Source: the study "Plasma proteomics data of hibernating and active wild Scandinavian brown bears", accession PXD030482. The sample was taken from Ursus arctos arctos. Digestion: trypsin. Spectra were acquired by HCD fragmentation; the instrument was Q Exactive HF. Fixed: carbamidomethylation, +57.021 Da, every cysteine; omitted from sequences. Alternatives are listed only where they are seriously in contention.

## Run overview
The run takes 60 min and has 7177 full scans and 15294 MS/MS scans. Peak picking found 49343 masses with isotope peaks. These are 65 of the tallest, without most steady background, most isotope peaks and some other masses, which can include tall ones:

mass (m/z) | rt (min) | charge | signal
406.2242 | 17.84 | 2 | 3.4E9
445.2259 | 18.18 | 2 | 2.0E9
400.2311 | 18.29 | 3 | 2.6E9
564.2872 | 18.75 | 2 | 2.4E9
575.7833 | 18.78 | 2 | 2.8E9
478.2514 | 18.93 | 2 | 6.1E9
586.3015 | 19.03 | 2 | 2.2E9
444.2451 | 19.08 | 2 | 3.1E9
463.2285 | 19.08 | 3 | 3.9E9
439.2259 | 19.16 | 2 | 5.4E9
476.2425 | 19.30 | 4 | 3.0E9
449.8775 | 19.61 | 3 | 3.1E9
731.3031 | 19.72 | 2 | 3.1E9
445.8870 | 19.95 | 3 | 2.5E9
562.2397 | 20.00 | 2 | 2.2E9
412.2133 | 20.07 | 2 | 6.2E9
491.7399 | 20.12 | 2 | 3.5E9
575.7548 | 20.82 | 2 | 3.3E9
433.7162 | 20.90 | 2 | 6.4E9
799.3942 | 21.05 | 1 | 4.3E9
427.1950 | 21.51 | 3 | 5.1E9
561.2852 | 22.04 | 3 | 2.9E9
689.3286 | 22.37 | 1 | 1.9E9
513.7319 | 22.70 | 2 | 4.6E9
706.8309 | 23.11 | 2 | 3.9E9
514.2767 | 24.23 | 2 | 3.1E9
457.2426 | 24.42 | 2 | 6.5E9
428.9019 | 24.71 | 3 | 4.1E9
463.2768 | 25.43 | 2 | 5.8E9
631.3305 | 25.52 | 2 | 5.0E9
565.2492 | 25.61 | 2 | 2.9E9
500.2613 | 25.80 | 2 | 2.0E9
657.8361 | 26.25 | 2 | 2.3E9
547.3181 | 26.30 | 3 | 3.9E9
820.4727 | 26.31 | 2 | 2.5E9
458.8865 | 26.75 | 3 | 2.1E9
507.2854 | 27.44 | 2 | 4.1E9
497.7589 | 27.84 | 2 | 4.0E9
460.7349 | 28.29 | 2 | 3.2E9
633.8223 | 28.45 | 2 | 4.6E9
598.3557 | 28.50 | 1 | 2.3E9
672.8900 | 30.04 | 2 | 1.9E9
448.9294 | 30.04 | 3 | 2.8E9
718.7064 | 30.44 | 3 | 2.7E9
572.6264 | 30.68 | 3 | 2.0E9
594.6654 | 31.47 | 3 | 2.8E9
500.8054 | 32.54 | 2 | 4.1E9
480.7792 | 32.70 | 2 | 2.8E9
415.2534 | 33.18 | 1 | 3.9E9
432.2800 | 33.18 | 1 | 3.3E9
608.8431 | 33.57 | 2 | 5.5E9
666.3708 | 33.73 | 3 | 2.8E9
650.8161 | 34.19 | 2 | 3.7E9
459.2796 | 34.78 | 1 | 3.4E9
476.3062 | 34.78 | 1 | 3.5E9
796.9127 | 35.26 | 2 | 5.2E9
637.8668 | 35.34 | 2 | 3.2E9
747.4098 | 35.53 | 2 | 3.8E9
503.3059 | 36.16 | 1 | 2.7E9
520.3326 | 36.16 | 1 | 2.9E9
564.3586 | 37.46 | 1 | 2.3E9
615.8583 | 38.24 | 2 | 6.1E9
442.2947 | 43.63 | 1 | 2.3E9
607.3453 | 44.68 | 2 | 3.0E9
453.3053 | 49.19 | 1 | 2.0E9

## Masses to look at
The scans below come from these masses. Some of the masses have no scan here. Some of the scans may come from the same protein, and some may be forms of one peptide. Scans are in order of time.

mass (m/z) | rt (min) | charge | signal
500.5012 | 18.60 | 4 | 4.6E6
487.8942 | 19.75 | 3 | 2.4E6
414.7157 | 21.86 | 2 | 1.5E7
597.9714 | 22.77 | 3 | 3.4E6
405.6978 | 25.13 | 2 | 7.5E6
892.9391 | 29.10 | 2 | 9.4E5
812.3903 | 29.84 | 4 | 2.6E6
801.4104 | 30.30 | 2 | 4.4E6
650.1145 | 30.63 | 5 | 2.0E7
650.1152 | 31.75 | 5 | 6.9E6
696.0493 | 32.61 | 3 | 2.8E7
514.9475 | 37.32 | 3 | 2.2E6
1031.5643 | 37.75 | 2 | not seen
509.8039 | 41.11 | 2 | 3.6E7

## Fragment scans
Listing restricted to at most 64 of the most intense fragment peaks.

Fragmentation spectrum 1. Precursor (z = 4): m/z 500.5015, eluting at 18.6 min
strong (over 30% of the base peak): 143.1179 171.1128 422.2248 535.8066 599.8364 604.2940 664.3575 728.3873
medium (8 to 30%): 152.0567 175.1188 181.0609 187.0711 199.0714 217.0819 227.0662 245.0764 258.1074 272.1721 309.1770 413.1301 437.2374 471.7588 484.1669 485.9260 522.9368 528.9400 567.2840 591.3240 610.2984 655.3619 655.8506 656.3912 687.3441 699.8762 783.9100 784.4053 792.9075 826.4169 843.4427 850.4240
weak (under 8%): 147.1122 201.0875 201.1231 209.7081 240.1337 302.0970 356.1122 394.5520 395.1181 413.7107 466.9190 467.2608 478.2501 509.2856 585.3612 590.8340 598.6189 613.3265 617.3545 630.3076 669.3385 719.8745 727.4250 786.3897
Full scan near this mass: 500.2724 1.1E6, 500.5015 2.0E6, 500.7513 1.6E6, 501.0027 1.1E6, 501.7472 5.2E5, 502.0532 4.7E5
Peak assignments: 175.1188 is y1; 309.1770 is y5²⁺; 843.4427 is y7; 422.2248 is y7²⁺; 471.7588 is y8²⁺; 535.8066 is y9²⁺; 599.8364 is y10²⁺; 664.3575 is y11²⁺; 699.8762 is y12²⁺; 466.9190 is y12³⁺; 728.3873 is y13²⁺; 485.9260 is y13³⁺; 792.9075 is y14²⁺; 528.9400 is y14³⁺; 850.4240 is y15²⁺; 567.2840 is y15³⁺; 610.2984 is y16³⁺; 171.1128 is b2; 826.4169 is y7-NH3; 413.7107 is y7-NH3²⁺; 590.8340 is y10-H2O²⁺; 591.3240 is y10-NH3²⁺; 655.8506 is y11-NH3²⁺; 719.8745 is y13-NH3²⁺; 783.9100 is y14-H2O²⁺; 143.1179 is a2; 187.0711 is internal EG; 201.0875 is internal AE; 217.0819 is internal ED-CO; 227.0662 is internal ED-H2O; 245.0764 is internal ED; 258.1074 is internal EQ; 302.0970 is internal DEG; 784.4053 is y14-H2O²⁺ isotope
Sequences that fit:
#1 AVEDEGAEQKVPEATNRR | 0.99
Protein: Antithrombin-III (SERPINC1, A0A452RZB4, Ursus americanus)

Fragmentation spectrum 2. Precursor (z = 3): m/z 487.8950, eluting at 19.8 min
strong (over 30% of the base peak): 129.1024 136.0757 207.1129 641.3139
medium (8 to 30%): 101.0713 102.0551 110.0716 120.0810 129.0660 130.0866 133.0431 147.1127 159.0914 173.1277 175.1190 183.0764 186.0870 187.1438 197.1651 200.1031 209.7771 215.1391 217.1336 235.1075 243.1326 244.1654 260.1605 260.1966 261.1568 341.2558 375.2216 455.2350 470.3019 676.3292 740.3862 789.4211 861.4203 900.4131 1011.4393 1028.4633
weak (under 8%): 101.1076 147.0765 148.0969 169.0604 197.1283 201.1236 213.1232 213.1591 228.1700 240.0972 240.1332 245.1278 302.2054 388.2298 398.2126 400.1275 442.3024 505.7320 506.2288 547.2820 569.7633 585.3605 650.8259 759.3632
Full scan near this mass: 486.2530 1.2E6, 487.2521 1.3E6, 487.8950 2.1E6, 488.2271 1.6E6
Peak assignments: 147.1127 is y1; 261.1568 is y2; 398.2126 is y3; 455.2350 is y4; 641.3139 is y5; 740.3862 is y6; 900.4131 is y7; 1028.4633 is y8; 235.1075 is b2; 129.1024 is y1-H2O; 130.0866 is y1-NH3; 1011.4393 is y8-NH3; 506.2288 is y8-NH3²⁺; 207.1129 is a2; 200.1031 is internal AQ; 101.0713 is Q immonium; 101.1076 is K immonium; 110.0716 is H immonium; 133.0431 is C(cam) immonium; 136.0757 is Y immonium; 159.0914 is W immonium
Sequences that fit:
#1 AYAQQCVWGHNK | 0.99
Protein: Peptidase inhibitor 16 (PI16, A0A8M1H0I0, Ursus maritimus)

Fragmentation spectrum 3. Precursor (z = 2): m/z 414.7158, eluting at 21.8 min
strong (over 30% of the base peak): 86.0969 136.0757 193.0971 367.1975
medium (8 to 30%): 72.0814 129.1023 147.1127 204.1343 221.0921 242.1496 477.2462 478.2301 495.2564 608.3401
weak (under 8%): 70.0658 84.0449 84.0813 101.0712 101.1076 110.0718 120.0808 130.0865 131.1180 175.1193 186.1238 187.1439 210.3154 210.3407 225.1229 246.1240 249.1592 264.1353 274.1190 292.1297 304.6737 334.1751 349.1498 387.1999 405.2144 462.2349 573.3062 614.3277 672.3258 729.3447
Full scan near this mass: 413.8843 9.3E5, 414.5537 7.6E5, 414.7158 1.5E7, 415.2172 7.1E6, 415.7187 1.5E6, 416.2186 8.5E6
Peak assignments: 147.1127 is y1; 204.1343 is y2; 367.1975 is y3; 495.2564 is y4; 608.3401 is y5; 304.6737 is y5²⁺; 221.0921 is b2; 334.1751 is b3; 462.2349 is b4; 129.1023 is y1-H2O; 130.0865 is y1-NH3; 186.1238 is y2-H2O; 477.2462 is y4-H2O; 478.2301 is y4-NH3; 193.0971 is a2; 242.1496 is internal LQ; 264.1353 is internal QY-CO; 292.1297 is internal QY; 349.1498 is internal QYG; 405.2144 is internal YLQ; 84.0449 is Q-NH3 immonium; 84.0813 is K-NH3 immonium; 86.0969 is L/I immonium; 101.0712 is Q immonium; 101.1076 is K immonium; 136.0757 is Y immonium
Sequences that fit:
#1 GYLQYGK | 0.80
#2 something else | 0.20
Protein: Alpha-2-glycoprotein 1, zinc-binding (AZGP1, A0A452QYK8, Ursus americanus), if the peptide is right

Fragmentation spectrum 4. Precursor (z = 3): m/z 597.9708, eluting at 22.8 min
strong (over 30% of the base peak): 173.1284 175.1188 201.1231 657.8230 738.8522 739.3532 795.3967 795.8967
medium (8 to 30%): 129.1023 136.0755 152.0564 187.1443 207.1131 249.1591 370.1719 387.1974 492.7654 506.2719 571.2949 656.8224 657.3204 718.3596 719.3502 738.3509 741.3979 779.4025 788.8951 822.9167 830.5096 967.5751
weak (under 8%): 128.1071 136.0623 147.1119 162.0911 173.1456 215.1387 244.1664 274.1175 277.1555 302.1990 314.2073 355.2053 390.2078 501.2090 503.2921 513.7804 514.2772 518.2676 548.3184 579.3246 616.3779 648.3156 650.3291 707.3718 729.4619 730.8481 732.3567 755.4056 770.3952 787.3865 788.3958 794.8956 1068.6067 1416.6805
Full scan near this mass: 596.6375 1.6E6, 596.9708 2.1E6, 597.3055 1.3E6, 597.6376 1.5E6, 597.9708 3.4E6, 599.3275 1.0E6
Peak assignments: 175.1188 is y1; 390.2078 is y4; 503.2921 is y5; 616.3779 is y6; 729.4619 is y7; 830.5096 is y8; 967.5751 is y9; 1068.6067 is y10; 707.3718 is y14²⁺; 779.4025 is y16²⁺; 822.9167 is y17²⁺; 770.3952 is y16-H2O²⁺; 274.1175 is b3-H2O; 207.1131 is a2
Sequences that fit:
#1 FSGSSSGNTHTLLISGAR | 0.75
#2 something else | 0.25

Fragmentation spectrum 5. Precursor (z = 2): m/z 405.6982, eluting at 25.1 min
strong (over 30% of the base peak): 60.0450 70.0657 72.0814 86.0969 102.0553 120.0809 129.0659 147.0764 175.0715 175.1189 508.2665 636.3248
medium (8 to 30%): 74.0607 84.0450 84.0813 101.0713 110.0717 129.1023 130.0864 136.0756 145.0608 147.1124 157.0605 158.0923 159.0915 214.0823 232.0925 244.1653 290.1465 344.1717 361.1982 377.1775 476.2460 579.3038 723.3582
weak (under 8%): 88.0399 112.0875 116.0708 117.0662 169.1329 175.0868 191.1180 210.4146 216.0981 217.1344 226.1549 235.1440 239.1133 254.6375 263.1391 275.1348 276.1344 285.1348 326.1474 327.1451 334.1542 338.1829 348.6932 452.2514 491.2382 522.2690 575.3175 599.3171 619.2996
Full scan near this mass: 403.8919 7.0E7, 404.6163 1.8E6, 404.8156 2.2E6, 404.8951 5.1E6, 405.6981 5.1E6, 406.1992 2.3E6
Peak assignments: 175.1189 is y1; 361.1982 is y2; 508.2665 is y3; 579.3038 is y4; 636.3248 is y5; 723.3582 is y6; 175.0715 is b2; 232.0925 is b3; 158.0923 is y1-NH3; 344.1717 is y2-NH3; 491.2382 is y3-NH3; 619.2996 is y5-NH3; 157.0605 is b2-H2O; 214.0823 is b3-H2O; 60.0450 is a1; 147.0764 is a2; 101.0713 is internal GA-CO; 117.0662 is internal SG-CO; 129.0659 is internal GA; 145.0608 is internal SG; 216.0981 is internal SGA; 276.1344 is internal GAF; 334.1542 is internal FW; 112.0875 is R-NH3 immonium; 120.0809 is F immonium; 159.0915 is W immonium
Sequences that fit:
#1 SSGAFWR | 0.99
Protein: Alpha-2-glycoprotein 1, zinc-binding (AZGP1, A0A452QYK8, Ursus americanus)

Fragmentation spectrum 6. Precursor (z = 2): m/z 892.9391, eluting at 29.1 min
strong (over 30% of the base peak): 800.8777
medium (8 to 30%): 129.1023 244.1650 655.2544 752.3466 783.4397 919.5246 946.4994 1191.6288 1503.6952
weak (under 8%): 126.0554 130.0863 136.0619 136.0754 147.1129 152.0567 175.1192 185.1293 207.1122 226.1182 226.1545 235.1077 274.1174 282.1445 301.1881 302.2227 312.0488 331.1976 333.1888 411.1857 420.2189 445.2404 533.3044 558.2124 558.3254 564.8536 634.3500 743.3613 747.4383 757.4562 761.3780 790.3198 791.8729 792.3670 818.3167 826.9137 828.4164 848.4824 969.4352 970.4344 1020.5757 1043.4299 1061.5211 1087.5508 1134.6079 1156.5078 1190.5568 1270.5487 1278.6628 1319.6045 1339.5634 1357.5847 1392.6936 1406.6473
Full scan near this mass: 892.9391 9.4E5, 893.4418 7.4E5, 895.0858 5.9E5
Peak assignments: 147.1129 is y1; 244.1650 is y2; 331.1976 is y3; 445.2404 is y4; 558.3254 is y5; 783.4397 is y7; 946.4994 is y8; 1061.5211 is y9; 1190.5568 is y10; 1319.6045 is y11; 1406.6473 is y12; 1503.6952 is y13; 752.3466 is y13²⁺; 800.8777 is y14²⁺; 185.1293 is b2; 129.1023 is y1-H2O; 130.0863 is y1-NH3; 226.1545 is y2-H2O; 791.8729 is y14-H2O²⁺; 792.3670 is y14-NH3²⁺; 226.1182 is internal PQ; 282.1445 is internal PPS; 411.1857 is internal PPSE; 655.2544 is internal PPSEED; 136.0754 is Y immonium
Sequences that fit:
#1 LAPPSEEDYPQLNSPK | 0.99
Protein: Serpin family F member 2 (SERPINF2, A0A452RKW1, Ursus americanus)

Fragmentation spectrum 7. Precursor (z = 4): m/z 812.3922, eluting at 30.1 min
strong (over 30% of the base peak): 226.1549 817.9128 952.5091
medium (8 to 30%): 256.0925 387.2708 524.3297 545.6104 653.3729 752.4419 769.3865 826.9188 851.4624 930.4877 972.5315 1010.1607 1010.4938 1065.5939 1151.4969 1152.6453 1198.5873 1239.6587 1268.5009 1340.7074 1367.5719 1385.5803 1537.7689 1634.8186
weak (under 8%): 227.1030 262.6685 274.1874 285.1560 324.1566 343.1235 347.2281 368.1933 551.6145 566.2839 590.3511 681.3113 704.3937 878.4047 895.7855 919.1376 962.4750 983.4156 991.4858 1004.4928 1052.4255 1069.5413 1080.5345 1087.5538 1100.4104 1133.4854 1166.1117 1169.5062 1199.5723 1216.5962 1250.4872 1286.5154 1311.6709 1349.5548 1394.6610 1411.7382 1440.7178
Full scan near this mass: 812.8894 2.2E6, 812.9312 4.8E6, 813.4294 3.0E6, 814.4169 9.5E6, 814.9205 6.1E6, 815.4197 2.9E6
Peak assignments: 1198.5873 is b10; 1311.6709 is b11; 1440.7178 is b12; 1537.7689 is b13; 769.3865 is b13²⁺; 1634.8186 is b14; 817.9128 is b14²⁺; 545.6104 is b14³⁺
Sequences that fit:
#1 CQTPIKMKPNIEPPENVEWSGAEASMFR | 0.35
#2 something else | 0.65
Protein: Histone-lysine N-methyltransferase EZH2 (EZH2, A0A452S9A9, Ursus americanus), if the peptide is right

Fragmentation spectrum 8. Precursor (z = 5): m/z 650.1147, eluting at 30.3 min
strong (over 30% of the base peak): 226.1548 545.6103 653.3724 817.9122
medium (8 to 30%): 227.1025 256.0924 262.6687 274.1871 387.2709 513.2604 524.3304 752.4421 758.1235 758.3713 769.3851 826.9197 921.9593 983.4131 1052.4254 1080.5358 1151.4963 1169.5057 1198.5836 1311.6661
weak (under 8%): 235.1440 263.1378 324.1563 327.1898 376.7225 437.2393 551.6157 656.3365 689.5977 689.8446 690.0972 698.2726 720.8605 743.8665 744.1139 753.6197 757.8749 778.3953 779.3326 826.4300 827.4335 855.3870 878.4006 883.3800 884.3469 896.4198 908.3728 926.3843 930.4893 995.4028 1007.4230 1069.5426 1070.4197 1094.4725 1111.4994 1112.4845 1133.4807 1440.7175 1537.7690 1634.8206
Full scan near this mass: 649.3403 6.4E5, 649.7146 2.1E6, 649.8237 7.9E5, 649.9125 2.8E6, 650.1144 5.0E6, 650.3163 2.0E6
Peak assignments: 1198.5836 is b10; 1311.6661 is b11; 656.3365 is b11²⁺; 1440.7175 is b12; 720.8605 is b12²⁺; 1537.7690 is b13; 769.3851 is b13²⁺; 513.2604 is b13³⁺; 1634.8206 is b14; 817.9122 is b14²⁺; 545.6103 is b14³⁺
Sequences that fit:
#1 CQTPIKMKPNIEPPENVEWSGAEASMFR | 0.50
#2 something else | 0.50
Protein: Histone-lysine N-methyltransferase EZH2 (EZH2, A0A452S9A9, Ursus americanus), if the peptide is right

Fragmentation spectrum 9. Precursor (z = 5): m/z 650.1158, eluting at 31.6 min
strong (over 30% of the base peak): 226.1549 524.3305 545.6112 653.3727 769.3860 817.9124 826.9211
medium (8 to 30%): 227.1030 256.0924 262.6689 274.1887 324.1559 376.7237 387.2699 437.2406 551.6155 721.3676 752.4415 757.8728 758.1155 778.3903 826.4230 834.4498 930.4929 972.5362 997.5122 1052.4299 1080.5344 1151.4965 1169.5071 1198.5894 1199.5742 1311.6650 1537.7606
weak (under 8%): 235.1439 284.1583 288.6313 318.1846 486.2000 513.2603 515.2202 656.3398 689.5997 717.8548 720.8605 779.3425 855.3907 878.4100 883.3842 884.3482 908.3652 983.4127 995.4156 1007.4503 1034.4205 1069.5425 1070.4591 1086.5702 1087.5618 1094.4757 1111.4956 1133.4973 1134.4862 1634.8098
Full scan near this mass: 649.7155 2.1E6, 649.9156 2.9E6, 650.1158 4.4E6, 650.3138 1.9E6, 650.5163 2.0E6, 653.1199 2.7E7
Peak assignments: 1198.5894 is b10; 1311.6650 is b11; 656.3398 is b11²⁺; 720.8605 is b12²⁺; 1537.7606 is b13; 769.3860 is b13²⁺; 513.2603 is b13³⁺; 1634.8098 is b14; 817.9124 is b14²⁺; 545.6112 is b14³⁺
Sequences that fit:
#1 CQTPIKMKPNIEPPENVEWSGAEASMFR | 0.60
#2 something else | 0.40
Protein: Histone-lysine N-methyltransferase EZH2 (EZH2, A0A452S9A9, Ursus americanus), if the peptide is right

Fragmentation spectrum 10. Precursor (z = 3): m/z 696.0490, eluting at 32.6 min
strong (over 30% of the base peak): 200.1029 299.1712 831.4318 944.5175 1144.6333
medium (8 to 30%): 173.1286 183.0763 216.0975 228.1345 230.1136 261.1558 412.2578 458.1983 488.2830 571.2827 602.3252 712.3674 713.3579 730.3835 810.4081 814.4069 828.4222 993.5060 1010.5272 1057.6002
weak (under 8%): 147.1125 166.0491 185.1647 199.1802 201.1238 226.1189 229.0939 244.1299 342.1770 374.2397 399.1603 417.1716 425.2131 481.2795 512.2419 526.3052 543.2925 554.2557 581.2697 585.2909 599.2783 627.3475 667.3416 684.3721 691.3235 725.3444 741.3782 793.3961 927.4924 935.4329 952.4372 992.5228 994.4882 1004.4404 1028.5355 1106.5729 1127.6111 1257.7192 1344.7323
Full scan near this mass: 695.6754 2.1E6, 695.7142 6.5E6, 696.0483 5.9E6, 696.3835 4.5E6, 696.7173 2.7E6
Peak assignments: -
Sequences that fit: unidentified

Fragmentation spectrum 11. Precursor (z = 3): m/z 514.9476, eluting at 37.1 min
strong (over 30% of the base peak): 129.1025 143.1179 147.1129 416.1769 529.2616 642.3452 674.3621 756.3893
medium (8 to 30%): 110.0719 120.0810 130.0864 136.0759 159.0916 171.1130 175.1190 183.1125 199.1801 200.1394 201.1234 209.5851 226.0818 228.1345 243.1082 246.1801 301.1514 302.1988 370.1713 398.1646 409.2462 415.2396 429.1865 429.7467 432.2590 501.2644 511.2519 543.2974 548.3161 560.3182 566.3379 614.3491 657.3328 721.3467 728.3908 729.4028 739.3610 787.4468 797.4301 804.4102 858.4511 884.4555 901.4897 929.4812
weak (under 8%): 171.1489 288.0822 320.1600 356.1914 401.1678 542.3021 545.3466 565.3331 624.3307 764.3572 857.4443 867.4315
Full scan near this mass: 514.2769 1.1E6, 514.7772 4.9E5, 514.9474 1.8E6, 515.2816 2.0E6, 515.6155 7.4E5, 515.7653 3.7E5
Peak assignments: 147.1129 is y1; 246.1801 is y2; 432.2590 is y3; 560.3182 is y4; 674.3621 is y5; 787.4468 is y6; 901.4897 is y7; 301.1514 is b3; 416.1769 is b4; 529.2616 is b5; 642.3452 is b6; 756.3893 is b7; 129.1025 is y1-H2O; 130.0864 is y1-NH3; 543.2974 is y4-NH3; 657.3328 is y5-NH3; 884.4555 is y7-NH3; 398.1646 is b4-H2O; 511.2519 is b5-H2O; 624.3307 is b6-H2O; 739.3610 is b7-NH3; 501.2644 is a5; 614.3491 is a6; 728.3908 is a7; 200.1394 is internal LN-CO; 228.1345 is internal LN; 243.1082 is internal NQ; 288.0822 is internal GDD; 356.1914 is internal INQ; 401.1678 is internal GDDL; 429.1865 is internal NQW; 159.0916 is W immonium
Sequences that fit:
#1 KGDDLLNINQWVK | 0.99
Protein: Serpin family F member 2 (SERPINF2, A0A452RKW1, Ursus americanus)

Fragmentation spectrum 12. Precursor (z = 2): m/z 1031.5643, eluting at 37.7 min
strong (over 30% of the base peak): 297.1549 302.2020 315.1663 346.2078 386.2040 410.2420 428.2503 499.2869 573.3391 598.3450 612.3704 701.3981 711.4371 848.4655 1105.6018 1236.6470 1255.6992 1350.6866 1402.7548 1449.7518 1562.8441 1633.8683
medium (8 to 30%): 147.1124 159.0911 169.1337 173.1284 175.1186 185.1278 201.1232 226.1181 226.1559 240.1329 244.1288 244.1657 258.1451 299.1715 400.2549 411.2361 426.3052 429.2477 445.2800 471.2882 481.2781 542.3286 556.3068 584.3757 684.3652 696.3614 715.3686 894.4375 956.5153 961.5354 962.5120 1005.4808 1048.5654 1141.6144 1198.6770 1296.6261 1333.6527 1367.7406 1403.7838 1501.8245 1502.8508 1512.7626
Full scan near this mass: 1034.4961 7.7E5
Peak assignments: -
Sequences that fit: not identified

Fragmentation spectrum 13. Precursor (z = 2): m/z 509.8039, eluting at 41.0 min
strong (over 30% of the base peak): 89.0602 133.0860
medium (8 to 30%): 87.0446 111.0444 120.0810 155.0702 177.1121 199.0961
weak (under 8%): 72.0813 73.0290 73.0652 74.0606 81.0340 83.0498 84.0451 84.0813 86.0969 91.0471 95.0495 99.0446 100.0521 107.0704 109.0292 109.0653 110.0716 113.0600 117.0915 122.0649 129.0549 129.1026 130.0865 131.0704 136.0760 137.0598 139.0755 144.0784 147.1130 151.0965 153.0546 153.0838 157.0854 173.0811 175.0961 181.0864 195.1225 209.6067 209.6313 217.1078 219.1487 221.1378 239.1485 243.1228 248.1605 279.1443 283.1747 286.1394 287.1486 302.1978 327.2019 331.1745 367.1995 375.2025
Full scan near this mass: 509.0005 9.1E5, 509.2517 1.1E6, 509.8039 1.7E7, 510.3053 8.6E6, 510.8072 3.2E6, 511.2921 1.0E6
Peak assignments: -
Sequences that fit: not identified

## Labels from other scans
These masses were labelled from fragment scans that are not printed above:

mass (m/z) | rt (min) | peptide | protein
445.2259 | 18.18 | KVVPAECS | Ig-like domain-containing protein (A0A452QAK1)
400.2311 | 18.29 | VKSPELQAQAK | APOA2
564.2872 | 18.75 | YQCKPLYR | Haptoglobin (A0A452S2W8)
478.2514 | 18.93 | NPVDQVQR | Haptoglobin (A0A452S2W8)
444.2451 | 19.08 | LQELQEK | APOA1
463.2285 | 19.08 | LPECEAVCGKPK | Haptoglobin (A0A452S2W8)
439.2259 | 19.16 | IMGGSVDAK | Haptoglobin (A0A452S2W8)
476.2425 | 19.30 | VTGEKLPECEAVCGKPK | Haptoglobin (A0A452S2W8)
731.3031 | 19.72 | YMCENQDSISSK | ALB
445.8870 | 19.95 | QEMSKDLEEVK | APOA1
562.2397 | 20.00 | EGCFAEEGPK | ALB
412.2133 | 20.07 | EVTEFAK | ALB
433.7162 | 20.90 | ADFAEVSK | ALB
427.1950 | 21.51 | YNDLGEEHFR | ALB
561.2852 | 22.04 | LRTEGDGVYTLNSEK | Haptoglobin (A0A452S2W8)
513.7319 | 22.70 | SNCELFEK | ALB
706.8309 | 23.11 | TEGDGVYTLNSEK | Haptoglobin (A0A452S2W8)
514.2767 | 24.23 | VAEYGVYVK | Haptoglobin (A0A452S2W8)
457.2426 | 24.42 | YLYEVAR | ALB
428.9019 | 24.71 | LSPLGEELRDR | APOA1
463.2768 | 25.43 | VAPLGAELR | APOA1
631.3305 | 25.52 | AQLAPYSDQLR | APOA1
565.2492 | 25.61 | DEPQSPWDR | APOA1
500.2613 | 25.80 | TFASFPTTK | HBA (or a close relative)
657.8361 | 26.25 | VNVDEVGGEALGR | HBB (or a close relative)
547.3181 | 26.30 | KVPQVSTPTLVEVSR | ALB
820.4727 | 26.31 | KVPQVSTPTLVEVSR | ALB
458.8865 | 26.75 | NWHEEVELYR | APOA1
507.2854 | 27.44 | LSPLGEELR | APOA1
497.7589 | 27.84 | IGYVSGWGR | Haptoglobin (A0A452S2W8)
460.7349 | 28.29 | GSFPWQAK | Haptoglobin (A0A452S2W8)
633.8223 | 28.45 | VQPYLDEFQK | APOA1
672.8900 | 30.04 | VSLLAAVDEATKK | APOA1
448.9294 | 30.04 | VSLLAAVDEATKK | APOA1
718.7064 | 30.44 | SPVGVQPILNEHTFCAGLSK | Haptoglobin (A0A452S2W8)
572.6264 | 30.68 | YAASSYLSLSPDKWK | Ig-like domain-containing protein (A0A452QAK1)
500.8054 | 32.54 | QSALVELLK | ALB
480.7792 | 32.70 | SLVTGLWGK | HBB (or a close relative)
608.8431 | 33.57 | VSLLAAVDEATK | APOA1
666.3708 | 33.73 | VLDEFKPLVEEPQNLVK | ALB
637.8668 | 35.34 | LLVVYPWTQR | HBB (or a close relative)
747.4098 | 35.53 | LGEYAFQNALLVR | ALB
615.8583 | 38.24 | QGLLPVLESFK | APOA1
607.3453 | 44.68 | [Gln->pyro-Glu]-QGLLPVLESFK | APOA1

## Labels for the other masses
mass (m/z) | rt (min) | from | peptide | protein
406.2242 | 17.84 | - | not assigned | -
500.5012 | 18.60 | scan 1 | AVEDEGAEQKVPEATNRR | SERPINC1
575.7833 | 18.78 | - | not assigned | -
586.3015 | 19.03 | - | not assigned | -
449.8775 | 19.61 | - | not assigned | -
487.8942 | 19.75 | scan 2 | AYAQQCVWGHNK | PI16
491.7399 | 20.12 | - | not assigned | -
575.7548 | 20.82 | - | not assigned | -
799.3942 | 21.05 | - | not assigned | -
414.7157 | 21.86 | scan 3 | GYLQYGK (uncertain) | AZGP1, if the peptide is right
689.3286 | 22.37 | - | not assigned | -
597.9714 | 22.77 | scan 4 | FSGSSSGNTHTLLISGAR (uncertain) | -
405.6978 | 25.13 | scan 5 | SSGAFWR | AZGP1
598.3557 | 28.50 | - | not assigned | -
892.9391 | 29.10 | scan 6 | LAPPSEEDYPQLNSPK | SERPINF2
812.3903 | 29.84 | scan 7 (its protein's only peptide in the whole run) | CQTPIKMKPNIEPPENVEWSGAEASMFR (only a guess) | EZH2, if the peptide is right (rests on one peptide)
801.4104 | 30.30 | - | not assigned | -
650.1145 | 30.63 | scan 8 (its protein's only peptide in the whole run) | CQTPIKMKPNIEPPENVEWSGAEASMFR (uncertain) | EZH2, if the peptide is right (rests on one peptide)
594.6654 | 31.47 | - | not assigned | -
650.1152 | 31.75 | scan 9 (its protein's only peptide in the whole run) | CQTPIKMKPNIEPPENVEWSGAEASMFR (uncertain) | EZH2, if the peptide is right (rests on one peptide)
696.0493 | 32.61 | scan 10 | not assigned | -
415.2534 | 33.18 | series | probably an ethoxylated polymer, one of a series with steps of C2H4O | -
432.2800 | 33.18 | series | probably an ethoxylated polymer, one of a series with steps of C2H4O | -
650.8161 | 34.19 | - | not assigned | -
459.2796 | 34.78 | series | probably an ethoxylated polymer, one of a series with steps of C2H4O | -
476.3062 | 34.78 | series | probably an ethoxylated polymer, one of a series with steps of C2H4O | -
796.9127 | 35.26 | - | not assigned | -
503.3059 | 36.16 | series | probably an ethoxylated polymer, one of a series with steps of C2H4O | -
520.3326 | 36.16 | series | probably an ethoxylated polymer, one of a series with steps of C2H4O | -
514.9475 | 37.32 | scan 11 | KGDDLLNINQWVK | SERPINF2
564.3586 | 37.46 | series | probably an ethoxylated polymer, one of a series with steps of C2H4O | -
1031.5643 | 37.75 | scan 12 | not assigned | -
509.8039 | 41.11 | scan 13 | probably an ethoxylated polymer, one of a series with steps of C2H4O | -
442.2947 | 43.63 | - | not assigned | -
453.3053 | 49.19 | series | probably an ethoxylated polymer, one of a series with steps of C2H4O | -

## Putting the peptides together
- Scans 6 and 11: 2 peptides of Serpin family F member 2 (SERPINF2, A0A452RKW1, Ursus americanus). These scans cover residues 197-209 and 476-491 of its 491 residues.